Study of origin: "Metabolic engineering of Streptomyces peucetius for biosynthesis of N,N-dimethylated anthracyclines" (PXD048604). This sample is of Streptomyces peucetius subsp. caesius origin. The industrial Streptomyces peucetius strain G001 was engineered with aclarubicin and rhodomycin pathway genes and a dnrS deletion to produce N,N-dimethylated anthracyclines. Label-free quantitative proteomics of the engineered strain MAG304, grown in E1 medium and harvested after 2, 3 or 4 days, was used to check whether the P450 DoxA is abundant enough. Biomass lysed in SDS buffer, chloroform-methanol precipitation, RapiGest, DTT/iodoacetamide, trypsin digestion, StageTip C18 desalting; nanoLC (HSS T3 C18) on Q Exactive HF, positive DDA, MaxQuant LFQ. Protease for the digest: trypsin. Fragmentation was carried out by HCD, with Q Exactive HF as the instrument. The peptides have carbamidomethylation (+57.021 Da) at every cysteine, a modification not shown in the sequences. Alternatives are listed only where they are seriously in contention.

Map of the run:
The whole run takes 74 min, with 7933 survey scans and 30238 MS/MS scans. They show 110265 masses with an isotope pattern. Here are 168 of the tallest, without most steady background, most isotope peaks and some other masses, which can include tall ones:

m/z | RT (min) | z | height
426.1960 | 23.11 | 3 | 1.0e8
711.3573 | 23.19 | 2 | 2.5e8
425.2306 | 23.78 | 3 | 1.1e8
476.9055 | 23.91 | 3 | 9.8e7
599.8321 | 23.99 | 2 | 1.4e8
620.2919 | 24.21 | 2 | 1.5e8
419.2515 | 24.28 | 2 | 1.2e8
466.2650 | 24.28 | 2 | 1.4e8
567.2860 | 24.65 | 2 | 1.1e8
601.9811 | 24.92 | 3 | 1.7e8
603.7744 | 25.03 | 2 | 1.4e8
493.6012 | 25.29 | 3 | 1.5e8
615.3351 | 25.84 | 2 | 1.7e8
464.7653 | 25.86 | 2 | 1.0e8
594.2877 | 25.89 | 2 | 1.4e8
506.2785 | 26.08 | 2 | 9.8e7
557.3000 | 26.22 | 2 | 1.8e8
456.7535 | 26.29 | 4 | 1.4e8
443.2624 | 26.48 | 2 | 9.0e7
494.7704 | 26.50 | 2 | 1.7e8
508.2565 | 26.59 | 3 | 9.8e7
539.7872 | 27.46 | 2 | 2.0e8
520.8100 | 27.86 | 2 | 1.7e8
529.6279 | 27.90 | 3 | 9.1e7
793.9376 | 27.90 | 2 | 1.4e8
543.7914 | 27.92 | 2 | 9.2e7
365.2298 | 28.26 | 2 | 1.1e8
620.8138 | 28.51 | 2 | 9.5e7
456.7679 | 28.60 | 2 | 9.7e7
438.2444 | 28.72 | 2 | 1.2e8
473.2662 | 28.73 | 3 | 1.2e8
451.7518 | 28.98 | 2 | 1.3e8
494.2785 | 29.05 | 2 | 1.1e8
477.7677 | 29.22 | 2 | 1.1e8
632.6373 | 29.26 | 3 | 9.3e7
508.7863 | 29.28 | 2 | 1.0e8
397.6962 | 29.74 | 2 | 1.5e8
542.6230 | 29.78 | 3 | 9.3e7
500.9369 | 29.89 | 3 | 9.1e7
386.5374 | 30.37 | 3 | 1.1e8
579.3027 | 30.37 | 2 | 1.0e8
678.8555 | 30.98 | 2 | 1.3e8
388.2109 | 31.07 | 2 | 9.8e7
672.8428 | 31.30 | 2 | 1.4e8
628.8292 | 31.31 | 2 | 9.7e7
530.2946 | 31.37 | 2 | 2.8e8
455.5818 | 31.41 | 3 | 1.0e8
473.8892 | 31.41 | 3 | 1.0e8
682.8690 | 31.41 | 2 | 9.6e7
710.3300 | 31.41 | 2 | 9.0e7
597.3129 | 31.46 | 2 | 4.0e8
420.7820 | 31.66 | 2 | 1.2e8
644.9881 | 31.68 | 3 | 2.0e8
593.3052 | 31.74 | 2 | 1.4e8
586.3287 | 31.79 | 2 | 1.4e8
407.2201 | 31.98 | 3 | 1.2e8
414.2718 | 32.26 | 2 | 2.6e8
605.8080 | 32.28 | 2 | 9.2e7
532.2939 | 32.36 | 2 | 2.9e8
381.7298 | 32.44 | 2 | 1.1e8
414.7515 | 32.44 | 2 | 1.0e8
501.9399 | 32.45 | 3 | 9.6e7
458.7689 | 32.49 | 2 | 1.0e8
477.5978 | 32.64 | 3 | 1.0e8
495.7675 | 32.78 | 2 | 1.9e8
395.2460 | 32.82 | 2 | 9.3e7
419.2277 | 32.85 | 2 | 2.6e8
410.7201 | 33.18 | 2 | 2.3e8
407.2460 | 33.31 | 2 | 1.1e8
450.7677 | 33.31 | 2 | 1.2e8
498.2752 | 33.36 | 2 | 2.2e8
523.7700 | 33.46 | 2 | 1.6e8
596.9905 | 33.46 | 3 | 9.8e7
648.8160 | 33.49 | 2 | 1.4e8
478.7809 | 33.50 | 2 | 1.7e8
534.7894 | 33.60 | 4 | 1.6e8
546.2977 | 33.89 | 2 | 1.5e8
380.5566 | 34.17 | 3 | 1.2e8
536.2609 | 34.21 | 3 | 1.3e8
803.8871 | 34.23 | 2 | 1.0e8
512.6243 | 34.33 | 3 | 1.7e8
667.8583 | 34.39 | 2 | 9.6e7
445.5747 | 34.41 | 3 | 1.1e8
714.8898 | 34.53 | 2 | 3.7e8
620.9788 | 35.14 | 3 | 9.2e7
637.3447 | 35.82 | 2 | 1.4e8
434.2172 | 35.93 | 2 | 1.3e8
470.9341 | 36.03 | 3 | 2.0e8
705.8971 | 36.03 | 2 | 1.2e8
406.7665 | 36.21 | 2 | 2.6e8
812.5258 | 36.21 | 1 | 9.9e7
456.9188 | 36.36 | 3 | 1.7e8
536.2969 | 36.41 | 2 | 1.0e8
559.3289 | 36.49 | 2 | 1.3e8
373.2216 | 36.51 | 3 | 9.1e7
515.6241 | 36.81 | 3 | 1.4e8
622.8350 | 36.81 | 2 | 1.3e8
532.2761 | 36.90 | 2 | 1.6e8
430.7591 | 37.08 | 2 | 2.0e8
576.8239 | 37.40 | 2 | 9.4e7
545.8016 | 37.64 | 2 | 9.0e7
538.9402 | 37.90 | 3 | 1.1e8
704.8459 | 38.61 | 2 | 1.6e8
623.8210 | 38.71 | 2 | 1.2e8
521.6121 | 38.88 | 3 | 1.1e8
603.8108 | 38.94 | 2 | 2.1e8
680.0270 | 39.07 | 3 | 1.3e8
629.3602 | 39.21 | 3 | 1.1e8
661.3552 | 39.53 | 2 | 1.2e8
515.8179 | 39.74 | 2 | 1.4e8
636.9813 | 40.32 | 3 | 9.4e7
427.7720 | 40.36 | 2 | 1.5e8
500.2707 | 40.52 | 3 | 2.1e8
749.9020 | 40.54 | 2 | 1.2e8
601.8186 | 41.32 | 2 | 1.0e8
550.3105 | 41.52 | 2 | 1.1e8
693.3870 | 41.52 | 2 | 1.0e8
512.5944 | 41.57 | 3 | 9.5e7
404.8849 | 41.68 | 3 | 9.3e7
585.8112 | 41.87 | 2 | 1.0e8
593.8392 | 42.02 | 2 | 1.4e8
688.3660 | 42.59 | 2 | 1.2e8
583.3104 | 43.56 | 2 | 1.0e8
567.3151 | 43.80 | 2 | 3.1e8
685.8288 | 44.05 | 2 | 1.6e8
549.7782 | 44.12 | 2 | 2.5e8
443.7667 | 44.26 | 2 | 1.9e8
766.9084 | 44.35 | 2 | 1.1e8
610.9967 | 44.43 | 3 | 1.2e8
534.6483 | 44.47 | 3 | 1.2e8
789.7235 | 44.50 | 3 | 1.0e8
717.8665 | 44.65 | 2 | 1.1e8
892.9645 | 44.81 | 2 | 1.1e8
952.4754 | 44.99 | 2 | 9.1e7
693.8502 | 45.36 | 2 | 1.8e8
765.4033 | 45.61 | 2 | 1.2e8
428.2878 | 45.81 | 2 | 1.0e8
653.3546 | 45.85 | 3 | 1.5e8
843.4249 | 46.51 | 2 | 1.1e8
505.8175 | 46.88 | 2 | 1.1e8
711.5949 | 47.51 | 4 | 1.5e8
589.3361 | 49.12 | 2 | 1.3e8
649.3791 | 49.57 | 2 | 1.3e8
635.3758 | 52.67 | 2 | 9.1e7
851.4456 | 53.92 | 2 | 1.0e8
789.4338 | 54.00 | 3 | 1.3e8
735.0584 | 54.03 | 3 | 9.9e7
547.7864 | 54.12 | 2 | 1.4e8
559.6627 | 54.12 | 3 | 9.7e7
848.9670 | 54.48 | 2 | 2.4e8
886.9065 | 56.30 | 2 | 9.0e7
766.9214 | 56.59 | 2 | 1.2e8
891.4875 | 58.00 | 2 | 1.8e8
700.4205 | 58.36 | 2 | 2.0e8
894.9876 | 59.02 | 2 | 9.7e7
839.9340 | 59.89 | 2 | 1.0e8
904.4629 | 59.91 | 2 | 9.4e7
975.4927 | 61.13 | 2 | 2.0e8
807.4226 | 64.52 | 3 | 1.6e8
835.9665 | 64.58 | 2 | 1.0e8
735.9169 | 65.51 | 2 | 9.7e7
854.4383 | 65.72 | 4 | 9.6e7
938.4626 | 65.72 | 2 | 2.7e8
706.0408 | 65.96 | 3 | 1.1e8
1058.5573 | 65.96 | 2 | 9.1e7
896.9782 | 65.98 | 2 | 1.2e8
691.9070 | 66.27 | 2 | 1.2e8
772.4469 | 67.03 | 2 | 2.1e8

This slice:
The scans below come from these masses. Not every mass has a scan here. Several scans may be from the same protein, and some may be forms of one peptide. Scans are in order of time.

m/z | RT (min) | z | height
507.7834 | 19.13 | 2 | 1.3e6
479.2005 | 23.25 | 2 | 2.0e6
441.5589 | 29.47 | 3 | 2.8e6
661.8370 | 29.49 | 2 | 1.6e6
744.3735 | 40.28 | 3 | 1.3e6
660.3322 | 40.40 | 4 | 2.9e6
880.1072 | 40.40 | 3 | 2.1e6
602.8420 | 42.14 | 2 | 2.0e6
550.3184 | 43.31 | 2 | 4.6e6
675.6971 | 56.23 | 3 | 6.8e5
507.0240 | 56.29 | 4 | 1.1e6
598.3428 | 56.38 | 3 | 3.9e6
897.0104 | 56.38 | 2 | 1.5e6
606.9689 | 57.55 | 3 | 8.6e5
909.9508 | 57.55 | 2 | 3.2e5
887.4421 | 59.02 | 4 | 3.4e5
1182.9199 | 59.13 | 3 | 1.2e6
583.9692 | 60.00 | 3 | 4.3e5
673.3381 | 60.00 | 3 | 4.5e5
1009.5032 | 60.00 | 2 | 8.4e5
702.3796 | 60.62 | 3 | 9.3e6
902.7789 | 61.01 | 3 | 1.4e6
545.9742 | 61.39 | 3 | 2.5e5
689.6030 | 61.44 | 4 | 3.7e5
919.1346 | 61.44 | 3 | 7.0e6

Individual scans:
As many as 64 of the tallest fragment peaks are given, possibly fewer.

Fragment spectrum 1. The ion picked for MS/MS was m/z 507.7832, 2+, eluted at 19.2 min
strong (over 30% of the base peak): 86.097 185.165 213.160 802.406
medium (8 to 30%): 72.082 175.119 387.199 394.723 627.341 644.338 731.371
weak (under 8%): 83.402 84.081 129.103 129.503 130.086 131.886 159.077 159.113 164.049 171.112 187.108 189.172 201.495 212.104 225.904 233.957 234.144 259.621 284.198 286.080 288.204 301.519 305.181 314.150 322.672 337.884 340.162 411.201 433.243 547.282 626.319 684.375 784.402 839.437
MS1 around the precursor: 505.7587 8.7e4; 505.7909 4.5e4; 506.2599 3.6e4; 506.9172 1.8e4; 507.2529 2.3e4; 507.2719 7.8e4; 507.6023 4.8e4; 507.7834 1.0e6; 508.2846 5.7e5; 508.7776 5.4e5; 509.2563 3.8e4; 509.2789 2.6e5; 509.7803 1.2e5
Possible identities:
1. LVASPNQASK (very high)
Matched peaks:
mz,ion
185.165,a2
86.097,imm L/I
213.160,b2
802.406,y8
644.338,y6
72.082,imm V
731.371,y7
322.672,y6++
433.243,y4
159.077,internal AS
129.103,y1-H2O
340.162,internal PNQ
284.198,b3
212.104,internal PN
411.201,internal PNQA
305.181,y3
547.282,y5
784.402,y8-H2O
626.319,y6-H2O
234.144,y2
171.112,internal VA
130.086,y1-NH3
84.081,imm K-NH3

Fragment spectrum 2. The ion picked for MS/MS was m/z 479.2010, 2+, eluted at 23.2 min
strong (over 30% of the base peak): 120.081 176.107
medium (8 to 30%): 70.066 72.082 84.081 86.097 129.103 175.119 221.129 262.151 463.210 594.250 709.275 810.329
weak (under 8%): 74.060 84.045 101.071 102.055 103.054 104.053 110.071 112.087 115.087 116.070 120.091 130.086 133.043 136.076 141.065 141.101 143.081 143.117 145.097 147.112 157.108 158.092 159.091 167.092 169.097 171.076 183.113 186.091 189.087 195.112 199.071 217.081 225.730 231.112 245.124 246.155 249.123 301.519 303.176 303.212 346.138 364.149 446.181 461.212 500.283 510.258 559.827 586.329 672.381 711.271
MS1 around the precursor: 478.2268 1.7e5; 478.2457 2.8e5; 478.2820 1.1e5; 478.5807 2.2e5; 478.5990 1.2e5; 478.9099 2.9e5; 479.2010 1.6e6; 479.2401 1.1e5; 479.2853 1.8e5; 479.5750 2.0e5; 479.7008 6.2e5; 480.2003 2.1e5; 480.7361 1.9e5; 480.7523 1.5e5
Possible identities:
1. FTDMCGAR (very high)
Matched peaks:
mz,ion
120.081,imm F
709.275,y6
221.129,a2
594.250,y5
175.119,y1
463.210,y4
810.329,y7
249.123,b2
303.176,y3
158.092,y1-NH3
364.149,b3
104.053,imm M
231.112,b2-H2O
217.081,internal TD
74.060,imm T
446.181,y4-NH3
346.138,b3-H2O
133.043,imm C(cam)
112.087,imm R-NH3
189.087,internal TD-CO
246.155,y2
157.108,y1-H2O
199.071,internal TD-H2O

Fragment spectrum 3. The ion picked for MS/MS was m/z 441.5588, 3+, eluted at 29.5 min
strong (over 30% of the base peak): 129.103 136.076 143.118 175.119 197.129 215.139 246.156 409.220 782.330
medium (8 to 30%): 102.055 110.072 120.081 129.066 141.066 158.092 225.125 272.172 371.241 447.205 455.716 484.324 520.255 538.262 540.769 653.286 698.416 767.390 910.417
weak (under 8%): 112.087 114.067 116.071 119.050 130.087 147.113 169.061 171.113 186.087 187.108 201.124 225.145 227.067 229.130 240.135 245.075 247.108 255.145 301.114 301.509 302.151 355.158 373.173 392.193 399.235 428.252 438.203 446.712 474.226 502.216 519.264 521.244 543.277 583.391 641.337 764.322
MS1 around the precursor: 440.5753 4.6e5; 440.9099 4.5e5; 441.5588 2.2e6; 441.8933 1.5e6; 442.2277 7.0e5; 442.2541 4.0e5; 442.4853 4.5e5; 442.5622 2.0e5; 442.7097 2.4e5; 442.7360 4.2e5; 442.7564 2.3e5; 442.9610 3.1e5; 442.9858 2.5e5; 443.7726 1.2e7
Possible identities:
1. ELGLKEDEYAR (very high)
Matched peaks:
mz,ion
175.119,y1
409.220,y3
143.118,internal LG-CO
782.330,y6
136.076,imm Y
246.156,y2
215.139,a2
455.716,y7++
653.286,y5
538.262,y4
102.055,a1
225.125,b2-H2O
540.769,y9++
520.255,y4-H2O
910.417,y7
447.205,y7-NH3++
767.390,b7-H2O
158.092,y1-NH3
764.322,y6-H2O
229.130,y2-NH3
373.173,internal KED
446.712,y7-H2O++
112.087,imm R-NH3
171.113,internal LG
392.193,y3-NH3
227.067,internal ED-H2O
428.252,internal GLKE
502.216,internal KEDE
355.158,internal KED-H2O
245.075,internal ED

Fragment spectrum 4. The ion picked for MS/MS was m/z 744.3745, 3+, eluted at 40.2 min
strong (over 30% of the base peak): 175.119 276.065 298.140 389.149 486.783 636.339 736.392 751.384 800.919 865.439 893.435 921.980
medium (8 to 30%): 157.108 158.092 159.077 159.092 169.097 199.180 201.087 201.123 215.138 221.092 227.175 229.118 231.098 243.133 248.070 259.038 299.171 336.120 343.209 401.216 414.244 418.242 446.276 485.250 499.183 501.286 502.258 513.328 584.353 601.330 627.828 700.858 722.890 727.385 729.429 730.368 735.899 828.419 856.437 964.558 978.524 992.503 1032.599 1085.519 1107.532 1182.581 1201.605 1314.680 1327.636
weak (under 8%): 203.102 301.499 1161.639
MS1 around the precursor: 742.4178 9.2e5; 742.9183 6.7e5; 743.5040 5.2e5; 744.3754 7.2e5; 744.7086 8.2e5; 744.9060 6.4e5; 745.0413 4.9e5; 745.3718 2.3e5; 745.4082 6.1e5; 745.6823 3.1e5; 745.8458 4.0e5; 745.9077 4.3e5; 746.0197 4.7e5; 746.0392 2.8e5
Possible identities:
1. DCLLEVTEPSDGRLVEKDR (very high)
Matched peaks:
mz,ion
276.065,b2
175.119,y1
865.439,y15++
389.149,b3
800.919,y14++
636.339,y11++
921.980,y16++
486.783,y8++
751.384,y13++
978.524,y17++
856.437,y15-H2O++
231.098,internal TE
700.858,y12++
248.070,a2
227.175,internal LL
199.180,internal LL-CO
201.123,internal VT
418.242,y3
401.216,y3-NH3
229.118,internal EV
215.138,internal LE-CO
243.133,internal LE
627.828,y11-NH3++
158.092,y1-NH3
157.108,y1-H2O
203.102,internal TE-CO

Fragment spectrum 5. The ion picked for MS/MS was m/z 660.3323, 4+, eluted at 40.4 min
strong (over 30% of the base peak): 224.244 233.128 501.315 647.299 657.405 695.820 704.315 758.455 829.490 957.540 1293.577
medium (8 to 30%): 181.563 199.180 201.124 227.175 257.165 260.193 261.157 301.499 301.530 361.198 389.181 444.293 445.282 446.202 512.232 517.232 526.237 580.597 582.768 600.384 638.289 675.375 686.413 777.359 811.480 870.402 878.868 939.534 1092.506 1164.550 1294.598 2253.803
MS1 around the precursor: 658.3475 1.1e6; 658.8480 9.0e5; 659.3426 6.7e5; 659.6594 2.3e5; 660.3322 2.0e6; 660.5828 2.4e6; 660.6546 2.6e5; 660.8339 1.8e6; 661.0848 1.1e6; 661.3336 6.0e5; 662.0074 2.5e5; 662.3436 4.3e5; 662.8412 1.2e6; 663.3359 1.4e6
Possible identities:
1. VESHNHPSYIEPYQGAATGVGGIVR (very high)
Matched peaks:
mz,ion
501.315,y5
647.299,b11++
657.405,y7
758.455,y8
829.490,y9
695.820,b12++
704.315,b6
957.540,y11
1293.577,b11
600.384,y6
201.124,a2
777.359,b13++
526.237,b9++
939.534,y11-H2O
811.480,y9-H2O
444.293,y4
389.181,internal PYQ
1164.550,b10
582.768,b10++
517.232,b9-H2O++
638.289,b11-H2O++
446.202,internal PYQG
870.402,b8-H2O
257.165,y2-NH3

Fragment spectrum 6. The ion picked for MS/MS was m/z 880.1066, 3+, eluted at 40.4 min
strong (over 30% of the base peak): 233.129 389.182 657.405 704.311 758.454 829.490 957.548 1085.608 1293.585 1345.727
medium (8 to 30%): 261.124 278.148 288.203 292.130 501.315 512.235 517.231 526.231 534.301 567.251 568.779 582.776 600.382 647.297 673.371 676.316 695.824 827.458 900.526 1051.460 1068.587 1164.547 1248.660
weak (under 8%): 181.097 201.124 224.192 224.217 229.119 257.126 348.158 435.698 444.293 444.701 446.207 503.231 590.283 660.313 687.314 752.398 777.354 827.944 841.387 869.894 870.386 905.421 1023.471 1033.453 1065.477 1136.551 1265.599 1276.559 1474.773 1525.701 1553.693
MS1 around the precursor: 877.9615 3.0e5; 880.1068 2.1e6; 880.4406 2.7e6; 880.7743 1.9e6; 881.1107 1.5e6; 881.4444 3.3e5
Same neutral mass as scan 5, at another charge and at about the same time. The peaks in common include that scan's b13++, y4, y5, y6, y7, y8, y9 and y11.
Possible identities:
1. VESHNHPSYIEPYQGAATGVGGIVR (very high)
Matched peaks:
mz,ion
957.548,y11
1293.585,b11
829.490,y9
758.454,y8
657.405,y7
233.129,internal PY-CO
1085.608,y12
389.182,internal PYQ
1345.727,y14
704.311,b6
501.315,y5
900.526,y10
1164.547,b10
261.124,internal PY
676.316,a6
517.231,b9-H2O++
647.297,b11++
1051.460,b9
1068.587,y12-NH3
526.231,b9++
582.776,b10++
600.382,y6
673.371,y14++
695.824,b12++
1248.660,y13
534.301,y12-H2O++
292.130,internal YQ
567.251,b5
870.386,b8-H2O
1553.693,b13
435.698,b8-H2O++
841.387,b14++
869.894,b15++
1033.453,b9-H2O
444.701,b8++
687.314,b12-NH3++
777.354,b13++
446.207,internal PYQG
1474.773,y15
1136.551,a10
348.158,internal PSY
1265.599,a11
201.124,a2
590.283,internal PSYIE
229.119,b2
444.293,y4
905.421,b16++
1023.471,a9
1276.559,b11-NH3
1525.701,a13
257.126,internal QGA

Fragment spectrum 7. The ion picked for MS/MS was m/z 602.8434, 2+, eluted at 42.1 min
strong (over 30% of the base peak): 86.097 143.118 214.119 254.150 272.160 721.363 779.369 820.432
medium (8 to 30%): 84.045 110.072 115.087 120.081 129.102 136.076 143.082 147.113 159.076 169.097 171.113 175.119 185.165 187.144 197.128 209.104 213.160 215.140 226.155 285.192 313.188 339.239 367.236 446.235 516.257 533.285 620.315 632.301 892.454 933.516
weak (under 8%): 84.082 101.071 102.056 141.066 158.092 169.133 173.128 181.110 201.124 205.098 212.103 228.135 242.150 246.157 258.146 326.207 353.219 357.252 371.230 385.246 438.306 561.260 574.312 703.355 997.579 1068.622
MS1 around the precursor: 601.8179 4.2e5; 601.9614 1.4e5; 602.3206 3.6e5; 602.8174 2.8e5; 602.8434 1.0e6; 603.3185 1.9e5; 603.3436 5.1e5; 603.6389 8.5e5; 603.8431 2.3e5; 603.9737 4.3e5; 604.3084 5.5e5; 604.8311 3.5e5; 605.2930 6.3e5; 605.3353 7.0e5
Possible identities:
1. LGTLVTSPNFR (high)
Matched peaks:
mz,ion
721.363,y6
820.432,y7
86.097,imm L/I
254.150,b3-H2O
143.118,a2
272.160,b3
175.119,y1
620.315,y5
171.113,b2
533.285,y4
187.144,internal TL-CO
120.081,imm F
367.236,b4-H2O
215.140,internal TL
185.165,internal LV-CO
933.516,y8
197.128,internal TL-H2O
516.257,y4-NH3
159.076,internal GT
213.160,internal LV
703.355,y6-H2O
371.230,internal GTLV
141.066,internal GT-H2O
357.252,a4
385.246,b4
158.092,y1-NH3
173.128,internal VT-CO
201.124,internal VT
212.103,internal PN

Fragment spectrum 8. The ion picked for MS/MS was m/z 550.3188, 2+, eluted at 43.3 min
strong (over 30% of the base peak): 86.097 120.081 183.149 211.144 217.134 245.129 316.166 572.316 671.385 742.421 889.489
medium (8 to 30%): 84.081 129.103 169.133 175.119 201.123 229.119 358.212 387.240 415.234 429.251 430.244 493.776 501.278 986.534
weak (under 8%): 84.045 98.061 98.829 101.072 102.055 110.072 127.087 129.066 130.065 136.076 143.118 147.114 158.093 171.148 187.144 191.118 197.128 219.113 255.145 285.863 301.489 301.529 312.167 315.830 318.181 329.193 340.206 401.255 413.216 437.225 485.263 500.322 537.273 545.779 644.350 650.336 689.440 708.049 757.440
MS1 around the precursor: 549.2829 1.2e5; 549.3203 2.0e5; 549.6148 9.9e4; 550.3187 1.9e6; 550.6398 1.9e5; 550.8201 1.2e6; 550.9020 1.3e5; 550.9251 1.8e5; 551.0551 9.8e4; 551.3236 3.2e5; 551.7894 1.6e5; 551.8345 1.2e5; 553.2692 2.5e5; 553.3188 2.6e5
Possible identities:
1. LPFAVAATGPR (very high)
Matched peaks:
mz,ion
742.421,y8
572.316,y6
889.489,y9
86.097,imm L/I
671.385,y7
217.134,internal PF-CO
316.166,internal PFA
120.081,imm F
245.129,internal PF
211.144,b2
183.149,a2
501.278,y5
493.776,y10++
175.119,y1
430.244,y4
415.234,internal PFAV
429.251,b4
358.212,b3
986.534,y10
329.193,y3
312.167,y3-NH3
219.113,internal FA
191.118,internal FA-CO
255.145,y2-NH3
413.216,y4-NH3
401.255,a4
485.263,y10-NH3++
318.181,internal FAV
340.206,b3-H2O
158.093,y1-NH3

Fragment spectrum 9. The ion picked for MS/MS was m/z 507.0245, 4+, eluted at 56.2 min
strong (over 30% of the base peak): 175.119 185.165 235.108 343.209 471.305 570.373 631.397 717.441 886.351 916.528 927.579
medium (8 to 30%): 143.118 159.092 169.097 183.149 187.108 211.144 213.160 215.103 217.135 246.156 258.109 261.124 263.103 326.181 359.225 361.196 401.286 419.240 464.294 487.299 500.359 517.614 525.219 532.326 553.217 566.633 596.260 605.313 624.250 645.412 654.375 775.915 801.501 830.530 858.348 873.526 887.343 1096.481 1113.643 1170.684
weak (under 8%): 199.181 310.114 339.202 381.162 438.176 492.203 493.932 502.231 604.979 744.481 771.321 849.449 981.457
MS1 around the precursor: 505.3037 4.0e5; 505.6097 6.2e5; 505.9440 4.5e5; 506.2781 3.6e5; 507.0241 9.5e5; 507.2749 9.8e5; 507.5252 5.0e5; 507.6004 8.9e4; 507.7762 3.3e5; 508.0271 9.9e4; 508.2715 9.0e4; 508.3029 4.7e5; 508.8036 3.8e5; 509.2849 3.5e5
Possible identities:
1. IVDFAGDHGWPLFVKPAR (very high)
Matched peaks:
mz,ion
185.165,a2
343.209,y3
235.108,internal DF-CO
717.441,y6
927.579,y8
471.305,y4
570.373,y5
175.119,y1
213.160,b2
263.103,internal DF
464.294,y8++
183.149,internal PL-CO
359.225,y6++
326.181,y3-NH3
215.103,internal VD
830.530,y7
775.915,y14++
654.375,y11++
1170.684,y10
169.097,internal PA
566.633,y15+++
605.313,y16+++ isotope
246.156,y2
159.092,imm W
517.614,y14+++
211.144,internal PL
187.108,internal VD-CO
493.932,y13+++
310.114,internal GDH
604.979,y16+++
849.449,y15++

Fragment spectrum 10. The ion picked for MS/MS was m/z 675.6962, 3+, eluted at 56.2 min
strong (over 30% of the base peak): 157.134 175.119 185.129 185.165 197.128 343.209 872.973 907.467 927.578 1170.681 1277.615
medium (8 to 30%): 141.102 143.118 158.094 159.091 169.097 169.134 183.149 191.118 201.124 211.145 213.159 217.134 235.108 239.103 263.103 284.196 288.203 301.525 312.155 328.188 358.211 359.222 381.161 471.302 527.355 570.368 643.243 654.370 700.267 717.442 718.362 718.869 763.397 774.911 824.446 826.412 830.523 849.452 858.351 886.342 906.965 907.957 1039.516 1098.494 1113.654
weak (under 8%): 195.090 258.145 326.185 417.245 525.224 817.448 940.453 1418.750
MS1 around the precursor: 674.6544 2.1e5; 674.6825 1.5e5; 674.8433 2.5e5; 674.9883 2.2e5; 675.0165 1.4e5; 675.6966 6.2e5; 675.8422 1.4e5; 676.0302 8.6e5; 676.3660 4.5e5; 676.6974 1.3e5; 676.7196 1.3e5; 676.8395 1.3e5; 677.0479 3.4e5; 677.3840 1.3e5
The same neutral mass as scan 9, at another charge and at about the same time. Recurring here: scan 9's y5, y6, y6++, y7, y8, y10, y11++ and y15++.
Possible identities:
1. IVDFAGDHGWPLFVKPAR (very high)
Matched peaks:
mz,ion
927.578,y8
185.165,a2
343.209,y3
175.119,y1
1170.681,y10
907.467,y16++ isotope
213.159,b2
471.302,y4
328.188,b3
717.442,y6
159.091,imm W
570.368,y5
906.965,y16++
1113.654,y9
358.211,internal PLF
654.370,y11++
183.149,internal PL-CO
141.102,internal PA-CO
849.452,y15++
263.103,internal DF
830.523,y7
211.145,internal PL
235.108,internal DF-CO
359.222,y6++
158.094,y1-NH3
1098.494,b10
169.097,internal PA
326.185,y3-NH3

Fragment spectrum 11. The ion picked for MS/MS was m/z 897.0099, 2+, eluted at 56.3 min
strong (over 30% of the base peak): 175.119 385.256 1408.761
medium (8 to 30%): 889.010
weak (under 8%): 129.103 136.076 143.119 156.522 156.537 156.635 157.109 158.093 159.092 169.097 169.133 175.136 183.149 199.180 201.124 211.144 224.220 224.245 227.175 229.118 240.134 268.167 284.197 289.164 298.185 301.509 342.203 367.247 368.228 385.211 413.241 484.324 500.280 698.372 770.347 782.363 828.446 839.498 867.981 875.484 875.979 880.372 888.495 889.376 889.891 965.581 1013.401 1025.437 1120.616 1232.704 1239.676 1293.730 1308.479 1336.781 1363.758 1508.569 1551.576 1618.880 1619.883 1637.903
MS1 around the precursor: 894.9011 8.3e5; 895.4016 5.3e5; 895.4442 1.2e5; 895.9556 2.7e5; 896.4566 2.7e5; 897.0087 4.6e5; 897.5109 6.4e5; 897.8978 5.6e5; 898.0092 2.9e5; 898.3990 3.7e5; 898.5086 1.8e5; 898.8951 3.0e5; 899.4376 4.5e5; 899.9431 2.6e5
Possible identities:
1. DILAMGARPVAVVDPLR (high)
2. DIIAMGARPVAVVDPLR (very low)
Mass alone cannot separate the I and L versions.
Matched peaks under the best match:
mz,ion
385.256,y3
1408.761,b14
175.119,y1
888.495,parent-NH3++
368.228,y3-NH3
839.498,y16++
1293.730,b13
199.180,internal IL-CO
965.581,y9
342.203,b3
229.118,b2
413.241,b4
201.124,a2
211.144,internal PL
367.247,y3-H2O
183.149,internal PL-CO
158.093,y1-NH3
1619.883,b16 isotope
1232.704,y12-NH3
157.109,y1-H2O
227.175,internal IL
1618.880,b16
828.446,b8
268.167,internal PVA
385.211,internal AVVD
500.280,y4
1363.758,y13-NH3

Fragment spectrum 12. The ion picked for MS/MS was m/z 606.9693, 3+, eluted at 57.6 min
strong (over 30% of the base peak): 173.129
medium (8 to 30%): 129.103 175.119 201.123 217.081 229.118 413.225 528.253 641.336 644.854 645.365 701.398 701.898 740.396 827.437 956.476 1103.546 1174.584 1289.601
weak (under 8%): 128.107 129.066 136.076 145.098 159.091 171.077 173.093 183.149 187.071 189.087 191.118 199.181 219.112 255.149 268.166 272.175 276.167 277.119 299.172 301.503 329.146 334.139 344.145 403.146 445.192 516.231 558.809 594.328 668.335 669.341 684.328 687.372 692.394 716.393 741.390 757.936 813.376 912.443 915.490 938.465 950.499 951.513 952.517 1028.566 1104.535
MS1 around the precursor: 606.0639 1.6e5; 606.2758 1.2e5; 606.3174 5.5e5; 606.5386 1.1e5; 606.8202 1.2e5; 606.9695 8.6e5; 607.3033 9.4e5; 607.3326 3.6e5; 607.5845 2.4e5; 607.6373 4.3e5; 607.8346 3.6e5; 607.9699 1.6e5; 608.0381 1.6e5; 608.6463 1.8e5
Possible identities:
1. TVTDIDAFESVLDHTR (very high)
Matched peaks:
mz,ion
173.129,a2
201.123,b2
413.225,y3
956.476,y8
175.119,y1
827.437,y7
1103.546,y9
641.336,y5
217.081,internal TD
1289.601,y11
1174.584,y10
528.253,y4
229.118,internal DI
344.145,internal DID
189.087,internal TD-CO
187.071,internal DA
277.119,internal FE
334.139,internal DAF
191.118,internal AF-CO
276.167,y2
938.465,y8-H2O
445.192,internal TDID
219.112,internal AF
Likely interfering peptide: VAQEQGAEVILTAFPRPTLTER, 4+, precursor 607.33. Ions: b3 299.172, b7 684.328, y6 716.393, b8 813.376, b9 912.443

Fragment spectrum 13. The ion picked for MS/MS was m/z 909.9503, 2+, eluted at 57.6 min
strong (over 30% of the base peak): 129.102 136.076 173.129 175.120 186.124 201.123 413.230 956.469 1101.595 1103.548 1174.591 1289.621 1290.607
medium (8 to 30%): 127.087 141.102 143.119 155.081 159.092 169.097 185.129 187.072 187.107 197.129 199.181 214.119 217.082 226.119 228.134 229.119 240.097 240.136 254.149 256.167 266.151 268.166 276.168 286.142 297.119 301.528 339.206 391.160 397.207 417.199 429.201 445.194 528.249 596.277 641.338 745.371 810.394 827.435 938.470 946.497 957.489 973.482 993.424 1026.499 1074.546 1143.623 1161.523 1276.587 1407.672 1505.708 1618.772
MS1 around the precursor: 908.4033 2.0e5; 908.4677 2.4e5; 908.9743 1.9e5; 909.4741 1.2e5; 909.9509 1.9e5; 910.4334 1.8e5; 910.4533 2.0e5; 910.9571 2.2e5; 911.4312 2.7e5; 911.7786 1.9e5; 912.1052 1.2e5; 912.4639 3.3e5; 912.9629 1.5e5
The same neutral mass as scan 12, in a different charge state and at about the same time. Shared peaks include that scan's y3, y4, y5, y7, y8, y9, y10 and y11.
Possible identities:
1. TVTDIDAFESVLDHTR (very high)
Matched peaks:
mz,ion
173.129,a2
201.123,b2
1289.621,y11
175.120,y1
413.230,y3
1103.548,y9
956.469,y8
1174.591,y10
417.199,b4
827.435,y7
1618.772,y14
445.194,internal TDID
528.249,y4
938.470,y8-H2O
641.338,y5
276.168,y2

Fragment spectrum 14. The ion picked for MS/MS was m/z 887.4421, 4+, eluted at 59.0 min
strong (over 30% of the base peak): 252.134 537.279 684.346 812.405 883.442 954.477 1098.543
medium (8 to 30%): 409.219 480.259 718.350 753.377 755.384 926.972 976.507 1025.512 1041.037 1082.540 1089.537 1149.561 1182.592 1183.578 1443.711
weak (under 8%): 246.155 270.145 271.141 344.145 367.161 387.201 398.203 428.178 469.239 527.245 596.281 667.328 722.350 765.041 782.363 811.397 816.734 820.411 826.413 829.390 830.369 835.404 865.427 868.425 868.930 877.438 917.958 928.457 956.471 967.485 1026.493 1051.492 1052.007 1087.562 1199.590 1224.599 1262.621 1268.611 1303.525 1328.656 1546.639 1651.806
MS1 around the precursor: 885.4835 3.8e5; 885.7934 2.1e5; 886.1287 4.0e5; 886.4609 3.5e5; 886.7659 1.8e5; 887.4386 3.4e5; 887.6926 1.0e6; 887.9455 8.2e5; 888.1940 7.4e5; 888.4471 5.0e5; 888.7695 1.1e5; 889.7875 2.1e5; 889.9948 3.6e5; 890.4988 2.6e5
Possible identities:
1. ESQTVFHVRDPFPVGGVVEDPATGAAAGAFGAYAR (very high)
Matched peaks:
mz,ion
812.405,y8
1098.543,b20++
883.442,y9
684.346,y6
537.279,y5
954.477,y10
252.134,internal PAT-H2O
755.384,y7
926.972,b17++
1089.537,b20-H2O++
1082.540,y12
1183.578,y13
976.507,b18++
1025.512,y11
480.259,y4
1182.592,b22++
1443.711,b12
1041.037,b19++
409.219,y3
877.438,b16++
928.457,b8
1199.590,b10
344.145,internal VED
722.350,b12++
765.041,b21+++
917.958,b17-H2O++
527.245,b5-H2O
829.390,b7
270.145,internal PAT
820.411,b14++
868.930,b16-NH3++
667.328,y6-NH3
811.397,b14-H2O++
246.155,y2
1224.599,b23-NH3++
428.178,b4-H2O
868.425,b16-H2O++
271.141,internal GAAA
398.203,internal PATGA
967.485,b18-H2O++
469.239,y10-NH3++

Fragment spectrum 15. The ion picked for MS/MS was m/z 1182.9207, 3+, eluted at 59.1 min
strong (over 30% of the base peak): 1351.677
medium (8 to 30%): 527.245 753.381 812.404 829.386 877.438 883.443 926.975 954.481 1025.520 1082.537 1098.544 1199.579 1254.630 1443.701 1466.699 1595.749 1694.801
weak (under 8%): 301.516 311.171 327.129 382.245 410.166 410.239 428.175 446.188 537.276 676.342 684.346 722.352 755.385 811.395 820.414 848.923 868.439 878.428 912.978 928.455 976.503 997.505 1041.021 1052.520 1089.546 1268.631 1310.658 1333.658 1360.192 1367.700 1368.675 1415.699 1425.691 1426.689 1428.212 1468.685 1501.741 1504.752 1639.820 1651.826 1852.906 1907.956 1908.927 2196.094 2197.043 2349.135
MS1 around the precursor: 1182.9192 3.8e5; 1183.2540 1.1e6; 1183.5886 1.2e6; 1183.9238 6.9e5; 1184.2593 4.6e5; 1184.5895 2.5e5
The same neutral mass as scan 14, at another charge and at about the same time. Shared peaks include scan 14's y5, y6, y7, y8, y9, y10, y11 and y12.
Possible identities:
1. ESQTVFHVRDPFPVGGVVEDPATGAAAGAFGAYAR (very high)
Matched peaks:
mz,ion
1351.677,y15
1082.537,y12
812.404,y8
954.481,y10
883.443,y9
1443.701,b12
1199.579,b10
1595.749,y17
1098.544,b20++
1466.699,y16
877.438,b16++
527.245,b5-H2O
1025.520,y11
1254.630,y14
1694.801,y18
926.975,b17++
829.386,b7
428.175,b4-H2O
2196.094,b20
976.503,b18++
722.352,b12++
684.346,y6
928.455,b8
537.276,y5
676.342,y15++
1089.546,b20-H2O++
311.171,internal PVGG
410.239,internal PVGGV
1415.699,a12
1501.741,y30++
327.129,b3-H2O
1426.689,b12-NH3
1333.658,y15-H2O
1852.906,b17
820.414,b14++
755.385,y7
446.188,b4
1041.021,b19++
1639.820,b14
1428.212,y29++
868.439,b16-H2O++
848.923,b15++
1425.691,b12-H2O
1052.520,y23++

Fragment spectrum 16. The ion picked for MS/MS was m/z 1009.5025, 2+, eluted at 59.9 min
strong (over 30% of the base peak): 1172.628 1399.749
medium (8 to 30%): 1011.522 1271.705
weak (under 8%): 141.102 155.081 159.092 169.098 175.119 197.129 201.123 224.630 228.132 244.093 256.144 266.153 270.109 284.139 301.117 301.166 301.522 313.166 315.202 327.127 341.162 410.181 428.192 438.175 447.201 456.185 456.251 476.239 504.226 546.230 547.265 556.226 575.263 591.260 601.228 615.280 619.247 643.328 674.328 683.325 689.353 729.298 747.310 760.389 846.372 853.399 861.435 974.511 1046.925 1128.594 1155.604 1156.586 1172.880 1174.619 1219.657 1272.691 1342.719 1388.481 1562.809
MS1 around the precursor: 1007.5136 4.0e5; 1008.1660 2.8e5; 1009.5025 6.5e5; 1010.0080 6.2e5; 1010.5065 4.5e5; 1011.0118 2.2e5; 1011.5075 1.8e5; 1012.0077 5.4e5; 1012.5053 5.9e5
Possible identities:
1. DGPWYGAVPTLTAAAAATER (very high)
Matched peaks:
mz,ion
1172.628,y12
1399.749,y15
1271.705,y13
1562.809,y16
428.192,a4
175.119,y1
256.144,internal PW-CO
270.109,b3
747.310,b7
1342.719,y14
341.162,internal GPW
619.247,b5
476.239,y4
1155.604,y12-NH3
284.139,internal PW
456.185,b4
674.328,internal PWYGAV
861.435,y9
159.092,imm W
729.298,b7-H2O
689.353,y7
846.372,b8
438.175,b4-H2O
760.389,y8
974.511,y10
155.081,internal GP
447.201,internal PWY
601.228,b5-H2O
228.132,internal GAV
197.129,internal VP

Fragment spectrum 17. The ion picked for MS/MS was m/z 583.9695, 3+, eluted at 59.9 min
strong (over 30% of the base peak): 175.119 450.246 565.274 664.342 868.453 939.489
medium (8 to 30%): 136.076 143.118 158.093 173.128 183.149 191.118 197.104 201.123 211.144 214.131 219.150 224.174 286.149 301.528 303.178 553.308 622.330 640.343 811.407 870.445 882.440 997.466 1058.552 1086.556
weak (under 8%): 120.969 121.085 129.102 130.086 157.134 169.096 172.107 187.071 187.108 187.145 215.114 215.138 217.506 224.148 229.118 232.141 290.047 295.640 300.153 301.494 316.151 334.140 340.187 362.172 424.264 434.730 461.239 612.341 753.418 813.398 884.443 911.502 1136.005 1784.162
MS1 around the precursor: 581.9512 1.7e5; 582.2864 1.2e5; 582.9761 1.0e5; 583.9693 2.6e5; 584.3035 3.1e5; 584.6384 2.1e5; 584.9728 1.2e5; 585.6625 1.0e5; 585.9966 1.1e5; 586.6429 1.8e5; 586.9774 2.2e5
Possible identities:
1. GRPLESLDAFVDFAGR (moderate)
2. GRPIESLDAFVDFAGR (very low)
Mass alone cannot separate the I and L versions.
Matched peaks under the best match:
mz,ion
565.274,y5
450.246,y4
868.453,b8
664.342,y6
939.489,b9
175.119,y1
811.407,y7
640.343,b6
173.128,internal SL-CO
553.308,b5
183.149,internal PL-CO
158.093,y1-NH3
303.178,y3
1086.556,b10
622.330,b6-H2O
201.123,internal SL
211.144,internal PL
197.104,b2-NH3
882.440,y8
997.466,y9
286.149,y3-NH3
214.131,b2
424.264,b4
334.140,internal DAF
215.114,y2-NH3
232.141,y2
434.730,b8++
316.151,internal SLD
753.418,b7
229.118,internal LD
362.172,internal FVD
340.187,internal PLE
461.239,b9-H2O++
300.153,internal LDA
187.071,internal DA

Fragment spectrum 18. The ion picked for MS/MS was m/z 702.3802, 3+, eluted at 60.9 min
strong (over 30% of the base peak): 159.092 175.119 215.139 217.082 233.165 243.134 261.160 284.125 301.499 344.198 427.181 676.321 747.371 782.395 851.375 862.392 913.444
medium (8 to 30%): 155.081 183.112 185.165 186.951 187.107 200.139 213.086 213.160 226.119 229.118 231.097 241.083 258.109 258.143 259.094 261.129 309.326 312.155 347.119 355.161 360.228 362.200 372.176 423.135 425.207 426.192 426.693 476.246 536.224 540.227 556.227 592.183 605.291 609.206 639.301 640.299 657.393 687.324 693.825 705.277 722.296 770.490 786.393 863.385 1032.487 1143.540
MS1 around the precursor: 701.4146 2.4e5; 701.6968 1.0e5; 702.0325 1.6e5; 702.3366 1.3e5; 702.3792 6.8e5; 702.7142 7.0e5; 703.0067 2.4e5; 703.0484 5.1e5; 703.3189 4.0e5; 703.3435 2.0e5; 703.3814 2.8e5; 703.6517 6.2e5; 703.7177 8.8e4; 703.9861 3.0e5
Possible identities: unidentified

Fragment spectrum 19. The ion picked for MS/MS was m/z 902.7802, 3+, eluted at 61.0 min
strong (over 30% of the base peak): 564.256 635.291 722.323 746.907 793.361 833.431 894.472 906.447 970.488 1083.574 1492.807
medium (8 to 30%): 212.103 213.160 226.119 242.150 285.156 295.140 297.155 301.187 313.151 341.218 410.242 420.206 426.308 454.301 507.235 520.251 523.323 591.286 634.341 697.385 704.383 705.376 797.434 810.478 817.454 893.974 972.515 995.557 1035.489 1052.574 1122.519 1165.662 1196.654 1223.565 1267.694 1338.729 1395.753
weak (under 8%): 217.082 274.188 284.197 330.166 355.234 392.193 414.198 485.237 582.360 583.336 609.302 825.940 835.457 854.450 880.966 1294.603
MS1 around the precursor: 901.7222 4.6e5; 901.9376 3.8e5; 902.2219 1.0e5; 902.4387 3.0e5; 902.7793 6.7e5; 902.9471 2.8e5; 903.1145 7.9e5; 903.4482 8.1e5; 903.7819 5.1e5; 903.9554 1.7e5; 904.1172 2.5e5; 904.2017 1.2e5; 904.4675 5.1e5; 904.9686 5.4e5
Possible identities:
1. LVAGIQDLGGAGLSCATSELASAGSGGMR (very high)
Matched peaks:
mz,ion
722.323,y8
793.361,y9
564.256,y6
906.447,y10
635.291,y7
1122.519,y12
1052.574,b12
1035.489,y11
420.206,y4
1223.565,y13
507.235,y5
213.160,b2
341.218,b4
697.385,b7
810.478,b8
995.557,b11
454.301,b5
426.308,a5
1165.662,b13
242.150,internal AGI
582.360,b6
1294.603,y14
284.197,b3
414.198,internal GIQD
330.166,internal SEL

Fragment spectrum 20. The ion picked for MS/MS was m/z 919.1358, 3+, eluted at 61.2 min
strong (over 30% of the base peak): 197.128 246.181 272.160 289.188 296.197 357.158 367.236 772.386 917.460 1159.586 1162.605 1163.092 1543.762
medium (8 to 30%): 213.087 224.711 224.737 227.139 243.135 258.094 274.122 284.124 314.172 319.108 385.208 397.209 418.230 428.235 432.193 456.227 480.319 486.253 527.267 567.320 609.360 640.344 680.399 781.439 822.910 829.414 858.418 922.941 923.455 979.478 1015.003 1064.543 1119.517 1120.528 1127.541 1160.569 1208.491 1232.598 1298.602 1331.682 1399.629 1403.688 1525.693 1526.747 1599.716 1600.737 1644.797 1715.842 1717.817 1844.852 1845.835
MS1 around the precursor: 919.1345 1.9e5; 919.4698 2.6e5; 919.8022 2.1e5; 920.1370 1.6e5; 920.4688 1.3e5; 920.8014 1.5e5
Possible identities:
1. SAICPVVALEATPDVLSDVREDGDVK (very high)
Matched peaks:
mz,ion
1543.762,y14
272.160,b3
246.181,y2
197.128,internal PV
357.158,internal CPV
772.386,y14++
367.236,internal PVVA
917.460,y8
296.197,internal PVV
1162.605,y22++
1015.003,y19++
456.227,internal CPVV
1644.797,y15
418.230,y4
858.418,y16++
1715.842,y16
822.910,y15++
1331.682,y12
1160.569,b22-H2O++
979.478,y18++
1232.598,y11
432.193,b4
314.172,internal ALE
922.941,y17++
480.319,internal PVVAL
1064.543,y20++
385.208,internal ALEA
1844.852,y17
213.087,internal PD
274.122,internal IC
1120.528,y10 isotope
1119.517,y10
1526.747,y14-NH3
609.360,internal PVVALE
243.135,internal LE

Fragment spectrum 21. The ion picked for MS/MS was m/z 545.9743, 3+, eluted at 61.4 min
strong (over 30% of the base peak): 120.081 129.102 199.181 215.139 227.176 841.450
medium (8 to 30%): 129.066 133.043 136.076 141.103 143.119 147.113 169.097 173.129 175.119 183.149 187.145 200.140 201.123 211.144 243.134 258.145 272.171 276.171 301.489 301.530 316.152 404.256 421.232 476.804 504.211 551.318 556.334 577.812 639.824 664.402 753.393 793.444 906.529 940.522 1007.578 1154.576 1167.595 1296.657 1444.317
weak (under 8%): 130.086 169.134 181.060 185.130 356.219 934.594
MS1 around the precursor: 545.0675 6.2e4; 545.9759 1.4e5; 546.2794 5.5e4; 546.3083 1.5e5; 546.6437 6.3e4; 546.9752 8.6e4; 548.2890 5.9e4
Possible identities:
1. LLIECTLEIFKEK (very high)
Matched peaks:
mz,ion
199.181,a2
227.176,b2
215.139,internal TL
129.102,y1-H2O
120.081,imm F
551.318,y4
793.444,y6
243.134,internal IE
1007.578,y8
258.145,y2-H2O
664.402,y5
753.393,y12-NH3++
906.529,y7
504.211,internal IECT
187.145,internal TL-CO
147.113,y1
639.824,y10-H2O++
133.043,imm C(cam)
1296.657,y10
276.171,internal FK
356.219,internal LIE
130.086,y1-NH3

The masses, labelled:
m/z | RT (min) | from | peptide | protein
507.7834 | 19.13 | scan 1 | LVASPNQASK | purL
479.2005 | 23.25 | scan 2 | FTDMCGAR | purL
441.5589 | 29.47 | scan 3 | ELGLKEDEYAR | purL
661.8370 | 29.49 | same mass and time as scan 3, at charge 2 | ELGLKEDEYAR | purL
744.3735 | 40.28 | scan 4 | DCLLEVTEPSDGRLVEKDR | -
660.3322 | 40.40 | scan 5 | VESHNHPSYIEPYQGAATGVGGIVR | purL
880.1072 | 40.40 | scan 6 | VESHNHPSYIEPYQGAATGVGGIVR | purL
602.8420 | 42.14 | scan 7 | LGTLVTSPNFR | LLM class flavin-dependent oxidoreductase (A0ABY6IBB3)
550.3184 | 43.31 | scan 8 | LPFAVAATGPR | LLM class flavin-dependent oxidoreductase (A0ABY6IBB3)
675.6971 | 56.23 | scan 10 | IVDFAGDHGWPLFVKPAR | -
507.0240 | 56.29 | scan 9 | IVDFAGDHGWPLFVKPAR | -
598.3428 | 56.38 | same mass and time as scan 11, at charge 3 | DILAMGARPVAVVDPLR | purL
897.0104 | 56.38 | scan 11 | DILAMGARPVAVVDPLR | purL
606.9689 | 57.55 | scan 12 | TVTDIDAFESVLDHTR | -
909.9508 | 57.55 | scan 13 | TVTDIDAFESVLDHTR | -
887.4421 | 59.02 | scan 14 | ESQTVFHVRDPFPVGGVVEDPATGAAAGAFGAYAR | -
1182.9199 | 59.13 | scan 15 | ESQTVFHVRDPFPVGGVVEDPATGAAAGAFGAYAR | -
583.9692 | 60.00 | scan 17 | GRPLESLDAFVDFAGR (I or L uncertain) | LLM class flavin-dependent oxidoreductase (A0ABY6IBB3)
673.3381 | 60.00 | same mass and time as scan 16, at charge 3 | DGPWYGAVPTLTAAAAATER | LLM class flavin-dependent oxidoreductase (A0ABY6IBB3)
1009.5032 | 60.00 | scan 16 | DGPWYGAVPTLTAAAAATER | LLM class flavin-dependent oxidoreductase (A0ABY6IBB3)
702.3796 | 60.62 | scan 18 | unknown | -
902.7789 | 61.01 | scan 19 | LVAGIQDLGGAGLSCATSELASAGSGGMR | purL
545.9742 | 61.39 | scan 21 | LLIECTLEIFKEK | purL
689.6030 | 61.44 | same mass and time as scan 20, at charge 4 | SAICPVVALEATPDVLSDVREDGDVK | -
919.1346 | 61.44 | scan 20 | SAICPVVALEATPDVLSDVREDGDVK | -

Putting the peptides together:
- Scans 1, 2, 3, 5, 6, 11, 19 and 21: 7 peptides of Phosphoribosylformylglycinamidine synthase subunit PurL (purL, A0ABY6I7X6). These scans cover residues 21-31, 101-142, 259-300, 423-432 and 701-708 of its 749 residues.
- Scans 7, 8, 16 and 17: 4 peptides of LLM class flavin-dependent oxidoreductase (OGH68_18330, A0ABY6IBB3). These scans cover residues 45-64, 67-77, 167-177 and 244-259 of its 299 residues.